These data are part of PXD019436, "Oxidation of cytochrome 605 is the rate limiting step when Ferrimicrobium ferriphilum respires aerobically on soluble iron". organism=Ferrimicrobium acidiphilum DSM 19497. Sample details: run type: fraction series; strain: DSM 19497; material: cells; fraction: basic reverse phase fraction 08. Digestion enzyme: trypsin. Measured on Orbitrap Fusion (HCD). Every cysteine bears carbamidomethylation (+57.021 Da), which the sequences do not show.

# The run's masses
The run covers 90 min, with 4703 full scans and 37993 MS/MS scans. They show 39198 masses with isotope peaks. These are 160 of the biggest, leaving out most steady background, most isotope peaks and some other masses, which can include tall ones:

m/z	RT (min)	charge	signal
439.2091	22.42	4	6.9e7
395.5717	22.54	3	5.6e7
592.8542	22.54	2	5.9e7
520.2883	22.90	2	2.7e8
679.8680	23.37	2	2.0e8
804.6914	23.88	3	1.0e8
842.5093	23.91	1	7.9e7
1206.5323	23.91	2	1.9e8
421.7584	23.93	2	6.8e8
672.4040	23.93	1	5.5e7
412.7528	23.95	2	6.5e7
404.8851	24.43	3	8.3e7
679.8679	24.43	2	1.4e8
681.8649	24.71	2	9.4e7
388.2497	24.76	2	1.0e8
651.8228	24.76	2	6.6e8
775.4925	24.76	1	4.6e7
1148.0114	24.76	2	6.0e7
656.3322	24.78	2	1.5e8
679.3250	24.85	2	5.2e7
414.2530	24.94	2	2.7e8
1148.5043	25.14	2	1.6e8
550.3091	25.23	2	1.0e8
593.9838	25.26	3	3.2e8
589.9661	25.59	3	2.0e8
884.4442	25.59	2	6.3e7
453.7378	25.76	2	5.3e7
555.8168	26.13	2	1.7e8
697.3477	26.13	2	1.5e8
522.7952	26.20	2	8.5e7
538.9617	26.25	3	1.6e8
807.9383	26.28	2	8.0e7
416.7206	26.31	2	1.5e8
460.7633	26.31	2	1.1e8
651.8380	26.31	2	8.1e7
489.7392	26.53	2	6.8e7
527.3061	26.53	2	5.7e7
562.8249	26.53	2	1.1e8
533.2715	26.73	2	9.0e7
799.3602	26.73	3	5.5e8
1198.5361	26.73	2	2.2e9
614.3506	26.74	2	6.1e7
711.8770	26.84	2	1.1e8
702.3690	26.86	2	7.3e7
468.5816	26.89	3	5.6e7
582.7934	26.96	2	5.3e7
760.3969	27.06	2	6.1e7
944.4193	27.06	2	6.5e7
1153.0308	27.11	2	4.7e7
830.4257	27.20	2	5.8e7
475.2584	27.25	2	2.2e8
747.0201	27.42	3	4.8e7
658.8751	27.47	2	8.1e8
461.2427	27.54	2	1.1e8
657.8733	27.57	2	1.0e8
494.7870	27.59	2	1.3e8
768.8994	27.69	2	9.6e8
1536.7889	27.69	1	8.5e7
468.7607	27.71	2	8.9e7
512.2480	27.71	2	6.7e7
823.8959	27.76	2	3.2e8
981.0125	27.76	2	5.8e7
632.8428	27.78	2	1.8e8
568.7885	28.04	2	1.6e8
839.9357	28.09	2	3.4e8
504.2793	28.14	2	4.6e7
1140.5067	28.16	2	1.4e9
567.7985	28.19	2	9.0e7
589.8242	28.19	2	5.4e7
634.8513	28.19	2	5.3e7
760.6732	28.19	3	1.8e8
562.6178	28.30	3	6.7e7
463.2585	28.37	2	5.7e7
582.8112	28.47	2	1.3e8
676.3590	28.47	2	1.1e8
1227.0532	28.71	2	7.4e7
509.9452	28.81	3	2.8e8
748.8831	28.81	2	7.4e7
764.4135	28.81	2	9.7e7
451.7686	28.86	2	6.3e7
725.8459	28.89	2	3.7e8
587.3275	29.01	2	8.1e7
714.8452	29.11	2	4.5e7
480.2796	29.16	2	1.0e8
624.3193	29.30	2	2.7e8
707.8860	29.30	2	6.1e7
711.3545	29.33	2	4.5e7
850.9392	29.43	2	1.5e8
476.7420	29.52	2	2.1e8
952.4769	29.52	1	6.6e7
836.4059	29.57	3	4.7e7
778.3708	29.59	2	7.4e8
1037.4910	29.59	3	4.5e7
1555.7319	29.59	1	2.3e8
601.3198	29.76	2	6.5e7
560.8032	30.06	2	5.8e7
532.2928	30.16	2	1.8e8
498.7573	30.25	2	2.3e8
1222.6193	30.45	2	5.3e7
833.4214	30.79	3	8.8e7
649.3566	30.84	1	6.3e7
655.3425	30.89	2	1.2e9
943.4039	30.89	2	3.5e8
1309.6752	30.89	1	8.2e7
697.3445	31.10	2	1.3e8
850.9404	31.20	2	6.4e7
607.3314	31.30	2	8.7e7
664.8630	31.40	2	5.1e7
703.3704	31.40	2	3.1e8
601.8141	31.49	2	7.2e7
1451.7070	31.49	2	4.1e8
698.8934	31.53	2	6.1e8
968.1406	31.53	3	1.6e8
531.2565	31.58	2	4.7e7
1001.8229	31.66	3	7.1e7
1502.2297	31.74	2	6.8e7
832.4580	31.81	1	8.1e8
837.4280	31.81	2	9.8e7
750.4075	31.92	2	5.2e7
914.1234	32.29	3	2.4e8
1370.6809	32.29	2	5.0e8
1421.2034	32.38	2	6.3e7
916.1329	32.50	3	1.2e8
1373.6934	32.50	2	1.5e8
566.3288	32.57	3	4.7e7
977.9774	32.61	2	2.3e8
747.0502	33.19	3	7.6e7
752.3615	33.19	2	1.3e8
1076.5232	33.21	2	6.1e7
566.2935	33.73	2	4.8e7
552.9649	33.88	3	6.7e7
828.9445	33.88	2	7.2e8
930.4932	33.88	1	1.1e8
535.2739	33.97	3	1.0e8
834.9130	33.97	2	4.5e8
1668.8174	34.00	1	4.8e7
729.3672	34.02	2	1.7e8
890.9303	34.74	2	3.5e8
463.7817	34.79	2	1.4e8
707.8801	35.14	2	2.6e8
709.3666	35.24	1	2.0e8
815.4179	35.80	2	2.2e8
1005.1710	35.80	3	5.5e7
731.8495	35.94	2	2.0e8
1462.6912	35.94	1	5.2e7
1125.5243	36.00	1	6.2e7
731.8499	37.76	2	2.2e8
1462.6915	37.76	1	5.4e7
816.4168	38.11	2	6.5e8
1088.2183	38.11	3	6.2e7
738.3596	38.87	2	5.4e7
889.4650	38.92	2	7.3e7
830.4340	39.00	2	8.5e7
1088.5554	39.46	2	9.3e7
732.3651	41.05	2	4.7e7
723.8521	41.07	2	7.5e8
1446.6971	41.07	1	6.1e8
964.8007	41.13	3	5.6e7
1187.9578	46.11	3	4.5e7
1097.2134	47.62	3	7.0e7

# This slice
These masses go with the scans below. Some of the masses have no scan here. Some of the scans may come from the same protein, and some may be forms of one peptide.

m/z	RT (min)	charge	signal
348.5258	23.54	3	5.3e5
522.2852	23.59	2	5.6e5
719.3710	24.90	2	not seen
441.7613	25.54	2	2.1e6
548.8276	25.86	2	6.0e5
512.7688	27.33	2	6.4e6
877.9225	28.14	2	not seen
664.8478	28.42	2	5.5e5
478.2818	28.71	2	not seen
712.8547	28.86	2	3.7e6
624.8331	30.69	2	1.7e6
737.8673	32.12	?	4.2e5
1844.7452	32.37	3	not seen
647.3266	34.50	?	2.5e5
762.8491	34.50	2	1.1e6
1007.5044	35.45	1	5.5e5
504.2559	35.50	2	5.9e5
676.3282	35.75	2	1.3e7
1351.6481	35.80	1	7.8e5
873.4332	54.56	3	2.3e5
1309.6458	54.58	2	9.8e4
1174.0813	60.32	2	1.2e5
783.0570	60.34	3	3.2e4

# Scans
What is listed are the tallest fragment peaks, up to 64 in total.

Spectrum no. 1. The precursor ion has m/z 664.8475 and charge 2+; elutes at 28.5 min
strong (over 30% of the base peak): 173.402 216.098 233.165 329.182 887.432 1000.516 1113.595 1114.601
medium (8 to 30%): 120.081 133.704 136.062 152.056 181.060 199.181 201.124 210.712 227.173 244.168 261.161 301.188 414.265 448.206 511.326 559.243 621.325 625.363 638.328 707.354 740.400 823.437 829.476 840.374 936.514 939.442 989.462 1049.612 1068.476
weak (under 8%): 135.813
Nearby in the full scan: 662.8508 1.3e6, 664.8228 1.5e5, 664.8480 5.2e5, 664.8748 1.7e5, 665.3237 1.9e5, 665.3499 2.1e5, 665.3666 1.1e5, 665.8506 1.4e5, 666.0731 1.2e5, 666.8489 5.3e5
Peptide candidates:
1) SQLIM[Oxidation]DNPLGPK (near certain, 99%)
Matched peaks: y2 = 244.17, y3 = 301.19, y4 = 414.27, y5 = 511.33, y6 = 625.36, y7 = 740.40, y8 = 887.43, y9 = 1000.52, y10 = 1113.60, y11 2+ = 621.33, b2 = 216.10, b3 = 329.18, y8-CH4SO = 823.44, y9-CH4SO = 936.51, y10 13C = 1114.60

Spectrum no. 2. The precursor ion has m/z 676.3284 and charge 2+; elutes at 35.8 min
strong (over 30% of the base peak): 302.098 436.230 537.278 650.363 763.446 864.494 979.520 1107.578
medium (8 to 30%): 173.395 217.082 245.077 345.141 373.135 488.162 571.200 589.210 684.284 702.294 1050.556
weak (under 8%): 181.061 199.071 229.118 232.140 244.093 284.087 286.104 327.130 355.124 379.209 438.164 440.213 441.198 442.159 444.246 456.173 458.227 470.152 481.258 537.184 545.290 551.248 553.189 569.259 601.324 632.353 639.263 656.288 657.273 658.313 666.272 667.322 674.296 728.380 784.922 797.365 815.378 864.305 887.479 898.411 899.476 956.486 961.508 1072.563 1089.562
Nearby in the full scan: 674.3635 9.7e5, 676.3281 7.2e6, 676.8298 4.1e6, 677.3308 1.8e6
Peptide candidates:
1) DEGADTILTGFGR (near certain, 99%)
Matched peaks: y2 = 232.14, y3 = 379.21, y4 = 436.23, y5 = 537.28, y6 = 650.36, y7 = 763.45, y8 = 864.49, y9 = 979.52, y10 = 1050.56, y11 = 1107.58, b2 = 245.08, b3 = 302.10, b4 = 373.14, b5 = 488.16, b6 = 589.21, b7 = 702.29, b8 = 815.38, y6-H2O = 632.35, y9-H2O = 961.51, y9-H2O 2+ = 481.26, y11-H2O = 1089.56, y11-H2O 2+ = 545.29, b3-H2O = 284.09, b4-H2O = 355.12, b5-H2O = 470.15, b6-H2O = 571.20, b7-H2O = 684.28, b8-H2O = 797.37, b9-H2O = 898.41, a2 = 217.08, a4 = 345.14, a7 = 674.30, precursor-H2O 2+ = 667.32, GAD internal = 244.09

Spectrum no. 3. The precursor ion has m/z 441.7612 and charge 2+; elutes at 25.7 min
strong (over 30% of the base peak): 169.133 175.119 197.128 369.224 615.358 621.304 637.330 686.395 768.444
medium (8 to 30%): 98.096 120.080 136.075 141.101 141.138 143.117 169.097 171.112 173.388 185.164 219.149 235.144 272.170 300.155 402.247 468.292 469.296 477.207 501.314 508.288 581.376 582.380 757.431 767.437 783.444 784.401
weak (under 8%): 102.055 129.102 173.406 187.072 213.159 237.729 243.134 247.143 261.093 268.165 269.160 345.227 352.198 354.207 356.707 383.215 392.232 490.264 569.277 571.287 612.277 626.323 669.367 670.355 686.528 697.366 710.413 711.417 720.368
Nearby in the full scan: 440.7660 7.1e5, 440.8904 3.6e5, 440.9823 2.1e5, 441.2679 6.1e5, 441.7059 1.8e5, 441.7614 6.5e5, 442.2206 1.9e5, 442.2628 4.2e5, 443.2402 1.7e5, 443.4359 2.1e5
Peptide candidates: unassigned
Seems to contain ions of: LGELVPPR, 2+, precursor 440.77. Ions: b2 = 171.11, y1 = 175.12, y2 = 272.17, b3 = 300.16, y3 = 369.22, y4 = 468.29, y5 = 581.38, y7 = 767.44

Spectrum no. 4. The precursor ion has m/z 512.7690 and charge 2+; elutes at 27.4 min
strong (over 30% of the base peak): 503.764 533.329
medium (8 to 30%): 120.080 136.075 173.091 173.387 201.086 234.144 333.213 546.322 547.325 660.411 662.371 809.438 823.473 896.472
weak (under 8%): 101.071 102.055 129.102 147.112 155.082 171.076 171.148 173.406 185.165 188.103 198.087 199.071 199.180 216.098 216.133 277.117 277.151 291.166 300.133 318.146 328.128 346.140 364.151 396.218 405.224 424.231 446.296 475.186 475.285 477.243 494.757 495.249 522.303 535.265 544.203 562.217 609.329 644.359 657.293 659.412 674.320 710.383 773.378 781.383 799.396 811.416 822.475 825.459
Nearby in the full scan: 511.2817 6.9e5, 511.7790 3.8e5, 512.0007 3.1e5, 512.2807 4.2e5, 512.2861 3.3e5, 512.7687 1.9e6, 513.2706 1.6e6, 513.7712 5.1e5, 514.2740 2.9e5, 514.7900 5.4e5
Peptide candidates:
1) QSFESLVSK (near certain, 99%)
Matched peaks: y1 = 147.11, y2 = 234.14, y3 = 333.21, y4 = 446.30, y5 = 533.33, y6 = 662.37, y7 = 809.44, y7 2+ = 405.22, y8 = 896.47, b2 = 216.10, y1-H2O = 129.10, y2-H2O = 216.13, y6-H2O = 644.36, y7-H2O 2+ = 396.22, b2-H2O = 198.09, b2-NH3 = 199.07, b3-NH3 = 346.14, b4-NH3 = 475.19, b5-NH3 = 562.22, b6-H2O = 674.32, b7-H2O = 773.38, a1 = 101.07, a2 = 188.10, precursor-H2O 2+ = 503.76, FE internal = 277.12, SFE internal = 364.15, Imm-E = 102.06, Imm-F = 120.08

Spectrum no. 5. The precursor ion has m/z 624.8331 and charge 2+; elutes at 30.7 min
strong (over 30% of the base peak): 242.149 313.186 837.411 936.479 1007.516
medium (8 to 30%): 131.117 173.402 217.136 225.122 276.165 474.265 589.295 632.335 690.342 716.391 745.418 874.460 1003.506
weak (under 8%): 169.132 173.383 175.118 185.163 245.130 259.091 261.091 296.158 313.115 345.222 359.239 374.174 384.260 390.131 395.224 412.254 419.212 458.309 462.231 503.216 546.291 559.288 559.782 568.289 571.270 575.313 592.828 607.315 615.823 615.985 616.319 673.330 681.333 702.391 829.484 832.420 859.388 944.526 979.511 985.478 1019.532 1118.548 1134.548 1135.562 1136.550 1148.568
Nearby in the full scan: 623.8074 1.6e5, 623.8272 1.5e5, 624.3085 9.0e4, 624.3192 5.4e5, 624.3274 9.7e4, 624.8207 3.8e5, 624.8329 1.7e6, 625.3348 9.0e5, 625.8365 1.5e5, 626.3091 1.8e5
Peptide candidates:
1) LQAVFTN[Deamidated]DLAR (near certain, 99%)
Matched peaks: y1 = 175.12, y3 = 359.24, y4 = 474.27, y5 = 589.30, y6 = 690.34, y7 = 837.41, y7 2+ = 419.21, y8 = 936.48, y9 = 1007.52, y10 = 1135.56, y10 2+ = 568.29, b2 = 242.15, b3 = 313.19, b4 = 412.25, b9 = 1003.51, y10-NH3 = 1118.55, y10-H2O 2+ = 559.29, y10-NH3 2+ = 559.78, b2-NH3 = 225.12, b3-NH3 = 296.16, b4-NH3 = 395.22, a4 = 384.26, precursor-H2O 2+ = 615.82, precursor-NH3 2+ = 616.32

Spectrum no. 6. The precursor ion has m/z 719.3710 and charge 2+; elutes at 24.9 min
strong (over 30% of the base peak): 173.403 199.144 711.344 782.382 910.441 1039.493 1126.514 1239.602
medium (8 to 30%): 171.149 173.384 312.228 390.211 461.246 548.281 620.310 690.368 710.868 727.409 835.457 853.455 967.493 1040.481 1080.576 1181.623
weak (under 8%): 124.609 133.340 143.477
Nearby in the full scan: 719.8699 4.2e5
Peptide candidates:
1) VVLSEQAYSAGTGR (near certain, 99%)
Matched peaks: y4 = 390.21, y5 = 461.25, y6 = 548.28, y7 = 711.34, y8 = 782.38, y9 = 910.44, y10 = 1039.49, y11 = 1126.51, y12 = 1239.60, y12 2+ = 620.31, b2 = 199.14, b3 = 312.23, b7 = 727.41, a2 = 171.15, precursor-NH3 2+ = 710.87

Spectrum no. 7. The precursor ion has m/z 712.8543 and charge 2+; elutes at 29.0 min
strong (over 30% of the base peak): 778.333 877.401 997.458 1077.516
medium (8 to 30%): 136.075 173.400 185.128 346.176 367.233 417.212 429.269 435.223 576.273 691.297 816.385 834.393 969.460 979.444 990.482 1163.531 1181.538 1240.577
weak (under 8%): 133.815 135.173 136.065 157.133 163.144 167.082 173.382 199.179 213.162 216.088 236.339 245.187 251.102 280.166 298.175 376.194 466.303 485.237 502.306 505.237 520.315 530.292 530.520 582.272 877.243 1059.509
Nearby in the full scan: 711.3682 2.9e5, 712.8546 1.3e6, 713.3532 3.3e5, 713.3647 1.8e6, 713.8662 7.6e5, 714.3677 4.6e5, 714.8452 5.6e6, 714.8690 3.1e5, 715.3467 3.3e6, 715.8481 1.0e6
Peptide candidates:
1) LAYSIVSDAEGGSR (near certain, 99%)
Matched peaks: y4 = 376.19, y5 = 505.24, y6 = 576.27, y7 = 691.30, y8 = 778.33, y9 = 877.40, y10 = 990.48, y11 = 1077.52, y12 = 1240.58, b2 = 185.13, b4 = 435.22, y11-H2O = 1059.51, b4-H2O = 417.21, b5-H2O = 530.29, a2 = 157.13, YS internal = 251.10, Imm-Y = 136.08

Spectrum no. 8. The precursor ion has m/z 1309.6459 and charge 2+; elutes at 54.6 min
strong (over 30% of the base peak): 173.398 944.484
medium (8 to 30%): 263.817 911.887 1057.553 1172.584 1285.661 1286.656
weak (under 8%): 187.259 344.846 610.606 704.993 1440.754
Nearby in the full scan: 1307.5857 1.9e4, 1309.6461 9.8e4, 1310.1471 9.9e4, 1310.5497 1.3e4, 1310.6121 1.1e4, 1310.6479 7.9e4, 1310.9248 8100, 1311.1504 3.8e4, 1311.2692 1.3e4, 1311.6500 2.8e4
Peptide candidates:
1) GAYELLEDAEEILDLPVGATTQDR (toss-up, 60%)
Matched peaks: y9 = 944.48, y10 = 1057.55, y11 = 1172.58, y12 = 1285.66, y12 13C = 1286.66

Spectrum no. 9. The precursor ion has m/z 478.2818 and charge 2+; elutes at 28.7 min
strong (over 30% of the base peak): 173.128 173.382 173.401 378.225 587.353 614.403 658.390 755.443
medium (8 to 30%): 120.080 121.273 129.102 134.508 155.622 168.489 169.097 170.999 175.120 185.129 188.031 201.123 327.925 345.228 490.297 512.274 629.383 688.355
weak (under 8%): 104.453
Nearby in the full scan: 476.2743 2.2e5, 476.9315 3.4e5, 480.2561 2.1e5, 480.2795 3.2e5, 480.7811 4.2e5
Peptide candidates:
1) TVPALEGLR (near certain, 99%)
Matched peaks: y1 = 175.12, y3 = 345.23, y5 = 587.35, y6 = 658.39, y7 = 755.44, y7 2+ = 378.23, b2 = 201.12, a2 = 173.13, PA internal = 169.10, AL internal = 185.13

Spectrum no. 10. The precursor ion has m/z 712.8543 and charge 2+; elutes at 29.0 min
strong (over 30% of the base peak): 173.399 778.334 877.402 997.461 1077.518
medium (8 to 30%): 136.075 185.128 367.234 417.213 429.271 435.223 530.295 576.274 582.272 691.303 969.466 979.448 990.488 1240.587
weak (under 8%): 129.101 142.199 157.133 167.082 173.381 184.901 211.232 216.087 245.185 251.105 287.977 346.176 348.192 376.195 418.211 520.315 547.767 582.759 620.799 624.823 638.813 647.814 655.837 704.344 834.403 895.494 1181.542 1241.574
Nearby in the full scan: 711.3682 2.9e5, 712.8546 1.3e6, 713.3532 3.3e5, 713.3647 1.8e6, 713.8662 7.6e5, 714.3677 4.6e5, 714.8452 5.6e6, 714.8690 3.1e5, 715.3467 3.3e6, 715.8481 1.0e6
Same precursor as scan 7 and at about the same time. The peaks in common include scan 7's y4, y6, y7, y8, y9, y10, y11 and y12.
Peptide candidates:
1) LAYSIVSDAEGGSR (near certain, 99%)
Matched peaks: y4 = 376.20, y6 = 576.27, y7 = 691.30, y8 = 778.33, y9 = 877.40, y10 = 990.49, y11 = 1077.52, y12 = 1240.59, y12 2+ = 620.80, b2 = 185.13, b3 = 348.19, b4 = 435.22, b4-H2O = 417.21, b5-H2O = 530.30, a2 = 157.13, precursor-NH3 2+ = 704.34, YS internal = 251.11, Imm-Y = 136.08

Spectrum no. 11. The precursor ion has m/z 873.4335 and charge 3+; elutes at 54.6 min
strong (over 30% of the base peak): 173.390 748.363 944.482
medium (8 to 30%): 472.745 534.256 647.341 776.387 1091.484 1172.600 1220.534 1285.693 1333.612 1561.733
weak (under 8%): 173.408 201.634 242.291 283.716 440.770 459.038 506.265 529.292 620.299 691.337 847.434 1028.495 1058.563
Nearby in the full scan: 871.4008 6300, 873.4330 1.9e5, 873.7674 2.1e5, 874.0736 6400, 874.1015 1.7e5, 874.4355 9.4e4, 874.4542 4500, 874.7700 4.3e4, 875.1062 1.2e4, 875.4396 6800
Peptide candidates:
1) GAYELLEDAEEILDLPVGATTQDR (near certain, 99%)
Matched peaks: y5 = 620.30, y6 = 691.34, y7 = 748.36, y8 = 847.43, y9 = 944.48, y9 2+ = 472.75, y10 2+ = 529.29, y11 = 1172.60, y12 = 1285.69, b5 = 534.26, b6 = 647.34, b7 = 776.39, b10 = 1091.48, b11 = 1220.53, b12 = 1333.61, b14 = 1561.73, a5 = 506.27

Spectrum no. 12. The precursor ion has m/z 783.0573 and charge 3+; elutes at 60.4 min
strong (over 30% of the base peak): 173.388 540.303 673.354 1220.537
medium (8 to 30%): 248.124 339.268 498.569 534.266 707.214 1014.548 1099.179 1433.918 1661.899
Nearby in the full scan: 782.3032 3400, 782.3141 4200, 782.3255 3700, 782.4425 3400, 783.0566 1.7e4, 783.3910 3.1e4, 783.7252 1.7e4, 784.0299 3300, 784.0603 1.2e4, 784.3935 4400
Relative to scan 11, the neutral mass is about 271.13 Da lighter. Shared peaks include that scan's b5 and b11. Shifted by that mass: scan 11's y9 to 673.35 (y7 here), y12 to 1014.55 (y10 here).
Peptide candidates:
1) GAYELLEDAEEILDLPVGATTQ (toss-up, 60%)
Matched peaks: y2 = 248.12, y7 = 673.35, y10 = 1014.55, b5 = 534.27, b11 = 1220.54

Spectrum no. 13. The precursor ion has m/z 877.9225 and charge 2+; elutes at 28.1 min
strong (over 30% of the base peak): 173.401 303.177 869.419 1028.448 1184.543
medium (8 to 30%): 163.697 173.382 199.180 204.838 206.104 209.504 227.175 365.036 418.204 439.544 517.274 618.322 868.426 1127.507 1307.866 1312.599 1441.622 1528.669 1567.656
Peptide candidates:
1) LLSEQGVCSYTVDQR (near certain, 99%)
Matched peaks: y2 = 303.18, y3 = 418.20, y4 = 517.27, y5 = 618.32, y7 = 868.43, y8 = 1028.45, y9 = 1127.51, y10 = 1184.54, y11 = 1312.60, y12 = 1441.62, y13 = 1528.67, b2 = 227.18, a2 = 199.18, precursor-NH3 2+ = 869.42

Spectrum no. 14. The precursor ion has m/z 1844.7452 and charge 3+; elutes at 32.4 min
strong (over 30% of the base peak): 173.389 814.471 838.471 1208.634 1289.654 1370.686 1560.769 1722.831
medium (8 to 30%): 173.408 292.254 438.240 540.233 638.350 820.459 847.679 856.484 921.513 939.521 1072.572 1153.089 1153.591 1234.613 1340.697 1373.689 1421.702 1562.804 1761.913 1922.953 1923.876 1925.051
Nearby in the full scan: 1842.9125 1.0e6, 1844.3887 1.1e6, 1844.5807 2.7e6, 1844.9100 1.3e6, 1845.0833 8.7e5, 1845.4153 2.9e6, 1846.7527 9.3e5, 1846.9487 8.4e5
Peptide candidates: unknown

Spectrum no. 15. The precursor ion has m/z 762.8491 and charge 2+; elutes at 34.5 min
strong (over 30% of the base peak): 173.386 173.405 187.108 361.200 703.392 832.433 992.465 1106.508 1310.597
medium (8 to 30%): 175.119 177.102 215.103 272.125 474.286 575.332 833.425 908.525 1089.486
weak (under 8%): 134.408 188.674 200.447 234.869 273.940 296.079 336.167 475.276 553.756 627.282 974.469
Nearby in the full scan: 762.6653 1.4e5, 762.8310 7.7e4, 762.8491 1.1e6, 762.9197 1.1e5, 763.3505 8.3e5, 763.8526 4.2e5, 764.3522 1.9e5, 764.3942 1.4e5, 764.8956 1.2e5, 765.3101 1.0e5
Peptide candidates:
1) DVGFNCEQTIWR (near certain, 99%)
Matched peaks: y1 = 175.12, y2 = 361.20, y3 = 474.29, y4 = 575.33, y5 = 703.39, y6 = 832.43, y7 = 992.47, y8 = 1106.51, y8 2+ = 553.76, y10 = 1310.60, b2 = 215.10, b3 = 272.13, y8-NH3 = 1089.49, a2 = 187.11

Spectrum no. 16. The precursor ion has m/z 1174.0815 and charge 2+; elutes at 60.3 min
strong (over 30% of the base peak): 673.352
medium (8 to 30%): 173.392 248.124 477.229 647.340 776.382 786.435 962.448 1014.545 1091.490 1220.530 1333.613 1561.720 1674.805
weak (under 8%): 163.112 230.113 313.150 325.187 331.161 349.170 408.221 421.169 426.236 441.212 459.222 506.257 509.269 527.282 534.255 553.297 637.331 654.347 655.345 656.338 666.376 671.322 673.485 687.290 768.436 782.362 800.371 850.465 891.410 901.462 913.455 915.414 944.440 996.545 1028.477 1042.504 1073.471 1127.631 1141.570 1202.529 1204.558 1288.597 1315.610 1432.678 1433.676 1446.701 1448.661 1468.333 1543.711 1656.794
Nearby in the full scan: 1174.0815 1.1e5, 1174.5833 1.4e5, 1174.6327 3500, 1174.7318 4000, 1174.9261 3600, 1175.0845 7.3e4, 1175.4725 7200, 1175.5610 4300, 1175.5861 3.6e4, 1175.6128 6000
Compared with scan 11, this peptide measures about 271.13 Da lighter. Shared peaks include that scan's b5, b6, b7, b10, b11, b12 and b14. Shifted by that mass: that scan's y5 to 349.17 (y3 here), y7 to 477.23 (y5 here), y9 to 673.35 (y7 here), y11 to 901.46 (y9 here), y12 to 1014.55 (y10 here).
Peptide candidates:
1) GAYELLEDAEEILDLPVGATTQ (near certain, 99%)
Matched peaks: y2 = 248.12, y3 = 349.17, y5 = 477.23, y7 = 673.35, y8 = 786.44, y9 = 901.46, y10 = 1014.55, y11 = 1127.63, b4 = 421.17, b5 = 534.26, b6 = 647.34, b7 = 776.38, b8 = 891.41, b9 = 962.45, b10 = 1091.49, b11 = 1220.53, b12 = 1333.61, b13 = 1446.70, b14 = 1561.72, b15 = 1674.81, y2-H2O = 230.11, y3-H2O = 331.16, y5-H2O = 459.22, y7-H2O = 655.35, y10-H2O = 996.55, b9-H2O = 944.44, b10-H2O = 1073.47, b11-H2O = 1202.53, b12-H2O = 1315.61, b14-H2O = 1543.71, b15-H2O = 1656.79, a5 = 506.26, PVGA internal = 325.19, PVGAT internal = 426.24, PVGATT internal = 527.28

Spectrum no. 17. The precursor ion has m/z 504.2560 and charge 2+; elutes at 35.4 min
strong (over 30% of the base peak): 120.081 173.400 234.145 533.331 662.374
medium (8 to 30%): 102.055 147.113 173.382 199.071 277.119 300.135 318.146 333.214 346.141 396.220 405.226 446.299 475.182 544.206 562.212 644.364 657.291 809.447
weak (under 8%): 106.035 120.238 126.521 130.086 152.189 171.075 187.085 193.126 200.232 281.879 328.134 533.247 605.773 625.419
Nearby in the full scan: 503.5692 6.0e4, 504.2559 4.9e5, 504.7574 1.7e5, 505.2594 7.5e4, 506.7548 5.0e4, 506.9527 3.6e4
Compared with scan 4, this peptide measures about 17.03 Da lighter. Shared peaks include scan 4's y1, y2, y3, y4, y5, y6, y7 and y7 2+. Shifted by that mass: that scan's b2 to 199.07.
Peptide candidates:
1) [Gln->pyro-Glu]-QSFESLVSK (near certain, 99%)
Matched peaks: y1 = 147.11, y2 = 234.15, y3 = 333.21, y4 = 446.30, y5 = 533.33, y6 = 662.37, y7 = 809.45, y7 2+ = 405.23, b2 = 199.07, b3 = 346.14, b4 = 475.18, b5 = 562.21, y1-NH3 = 130.09, y6-H2O = 644.36, y7-H2O 2+ = 396.22, b3-H2O = 328.13, b5-H2O = 544.21, b6-H2O = 657.29, a2 = 171.08, a3 = 318.15, FE internal = 277.12, Imm-E = 102.06, Imm-F = 120.08

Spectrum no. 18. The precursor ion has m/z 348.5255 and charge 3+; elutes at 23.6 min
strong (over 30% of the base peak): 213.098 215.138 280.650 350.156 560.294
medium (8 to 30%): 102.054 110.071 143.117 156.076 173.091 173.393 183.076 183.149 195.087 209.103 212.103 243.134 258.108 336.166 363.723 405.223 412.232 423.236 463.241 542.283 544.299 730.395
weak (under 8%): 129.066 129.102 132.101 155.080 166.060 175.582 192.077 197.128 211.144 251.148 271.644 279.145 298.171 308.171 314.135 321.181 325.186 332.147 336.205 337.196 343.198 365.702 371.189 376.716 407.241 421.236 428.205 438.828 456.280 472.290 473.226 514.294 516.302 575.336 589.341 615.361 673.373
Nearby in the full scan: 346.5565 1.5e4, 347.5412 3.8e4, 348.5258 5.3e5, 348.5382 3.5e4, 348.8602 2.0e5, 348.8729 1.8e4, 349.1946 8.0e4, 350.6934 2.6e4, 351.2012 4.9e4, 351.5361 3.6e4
Peptide candidates:
1) LEAGLPLHGH (near certain, 99%)
Matched peaks: y1 = 156.08, y2 = 213.10, y3 = 350.16, y3 2+ = 175.58, y4 = 463.24, y5 = 560.29, y5 2+ = 280.65, y6 = 673.37, y6 2+ = 337.20, y7 = 730.40, y7 2+ = 365.70, b2 = 243.13, b4 = 371.19, y2-H2O = 195.09, y3-H2O = 332.15, a2 = 215.14, a4 = 343.20, AG internal = 129.07, LP-CO internal = 183.15, LP internal = 211.14, LH internal = 251.15, EAG internal = 258.11, LHG internal = 308.17, PLHG internal = 405.22, Imm-E = 102.05, Imm-H = 110.07

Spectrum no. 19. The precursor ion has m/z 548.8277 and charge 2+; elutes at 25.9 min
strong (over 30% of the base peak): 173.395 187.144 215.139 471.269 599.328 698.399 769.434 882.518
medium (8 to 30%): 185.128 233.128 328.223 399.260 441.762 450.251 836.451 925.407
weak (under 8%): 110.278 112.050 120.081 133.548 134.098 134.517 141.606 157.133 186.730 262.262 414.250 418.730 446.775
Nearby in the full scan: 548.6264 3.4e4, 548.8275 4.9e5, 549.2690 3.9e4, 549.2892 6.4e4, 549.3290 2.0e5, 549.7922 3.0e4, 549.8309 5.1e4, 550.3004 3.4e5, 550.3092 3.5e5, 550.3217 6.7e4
Peptide candidates:
1) TILAVQGPAAR (near certain, 99%)
Matched peaks: y4 = 414.25, y5 = 471.27, y6 = 599.33, y7 = 698.40, y8 = 769.43, y9 = 882.52, y9 2+ = 441.76, b2 = 215.14, b3 = 328.22, b4 = 399.26, a2 = 187.14, LA-CO internal = 157.13, LA internal = 185.13

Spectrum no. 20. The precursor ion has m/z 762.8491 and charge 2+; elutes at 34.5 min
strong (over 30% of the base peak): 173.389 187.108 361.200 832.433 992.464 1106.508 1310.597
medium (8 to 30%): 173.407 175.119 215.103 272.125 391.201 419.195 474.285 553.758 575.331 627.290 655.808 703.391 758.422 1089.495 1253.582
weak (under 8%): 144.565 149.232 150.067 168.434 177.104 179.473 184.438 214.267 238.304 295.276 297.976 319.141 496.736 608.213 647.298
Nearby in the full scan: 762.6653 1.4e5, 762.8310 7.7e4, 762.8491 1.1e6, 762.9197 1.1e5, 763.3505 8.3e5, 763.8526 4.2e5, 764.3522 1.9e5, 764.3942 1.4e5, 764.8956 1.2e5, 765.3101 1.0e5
The same precursor as scan 15 and at about the same time. The peaks in common include scan 15's y3, y4, y5, y6, y7, y8, y8 2+ and y10.
Peptide candidates:
1) DVGFNCEQTIWR (near certain, 99%)
Matched peaks: y1 = 175.12, y2 = 361.20, y3 = 474.29, y4 = 575.33, y5 = 703.39, y6 = 832.43, y7 = 992.46, y7 2+ = 496.74, y8 = 1106.51, y8 2+ = 553.76, y9 = 1253.58, y9 2+ = 627.29, y10 = 1310.60, y10 2+ = 655.81, b2 = 215.10, b3 = 272.13, b4 = 419.20, a2 = 187.11, a4 = 391.20, GFN internal = 319.14

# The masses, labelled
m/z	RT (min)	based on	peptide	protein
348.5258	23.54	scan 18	LEAGLPLHGH	gcvT
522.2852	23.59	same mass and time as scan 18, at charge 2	LEAGLPLHGH	gcvT
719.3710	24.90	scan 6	VVLSEQAYSAGTGR	ydjH
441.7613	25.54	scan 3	no label	-
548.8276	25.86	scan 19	TILAVQGPAAR	gcvT
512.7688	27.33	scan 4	QSFESLVSK	nuoE
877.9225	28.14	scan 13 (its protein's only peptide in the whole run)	LLSEQGVCSYTVDQR	Short chain dehydrogenase (A0A0D8FX30) (rests on one peptide)
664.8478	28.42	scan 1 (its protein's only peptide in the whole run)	SQLIM[Oxidation]DNPLGPK	Carboxymuconolactone decarboxylase family protein (A0A0D8FUU2) (rests on one peptide)
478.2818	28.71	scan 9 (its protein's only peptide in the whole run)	TVPALEGLR	hutH (rests on one peptide)
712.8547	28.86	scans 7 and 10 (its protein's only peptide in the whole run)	LAYSIVSDAEGGSR	argJ (rests on one peptide)
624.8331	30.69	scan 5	LQAVFTN[Deamidated]DLAR	gcvT
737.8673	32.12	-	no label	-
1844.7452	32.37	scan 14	no label	-
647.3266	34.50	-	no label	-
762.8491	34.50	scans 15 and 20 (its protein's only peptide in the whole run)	DVGFNCEQTIWR	Magnesium transporter MgtE (A0A0D8FXD7) (rests on one peptide)
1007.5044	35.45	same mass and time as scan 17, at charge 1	[Gln->pyro-Glu]-QSFESLVSK	nuoE
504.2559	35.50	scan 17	[Gln->pyro-Glu]-QSFESLVSK	nuoE
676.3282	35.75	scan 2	DEGADTILTGFGR	inhA
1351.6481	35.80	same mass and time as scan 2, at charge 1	DEGADTILTGFGR	inhA
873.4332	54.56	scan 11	GAYELLEDAEEILDLPVGATTQDR	nuoE
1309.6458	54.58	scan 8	GAYELLEDAEEILDLPVGATTQDR (uncertain)	nuoE, if the peptide is right
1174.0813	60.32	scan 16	GAYELLEDAEEILDLPVGATTQ	nuoE
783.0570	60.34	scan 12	GAYELLEDAEEILDLPVGATTQ (uncertain)	nuoE, if the peptide is right

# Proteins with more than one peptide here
- Scans 4, 11, 16 and 17: 3 peptides of NADH-quinone oxidoreductase subunit E (nuoE, A0A0D8FWK8). These scans cover residues 91-114 and 146-154 of its 195 residues. Scans 8 and 12 may belong here too.
- Scans 5, 18 and 19: 3 peptides of aminomethyltransferase (gcvT, A0A0D8FXL8). These scans cover residues 67-77, 135-145 and 220-229 of its 346 residues.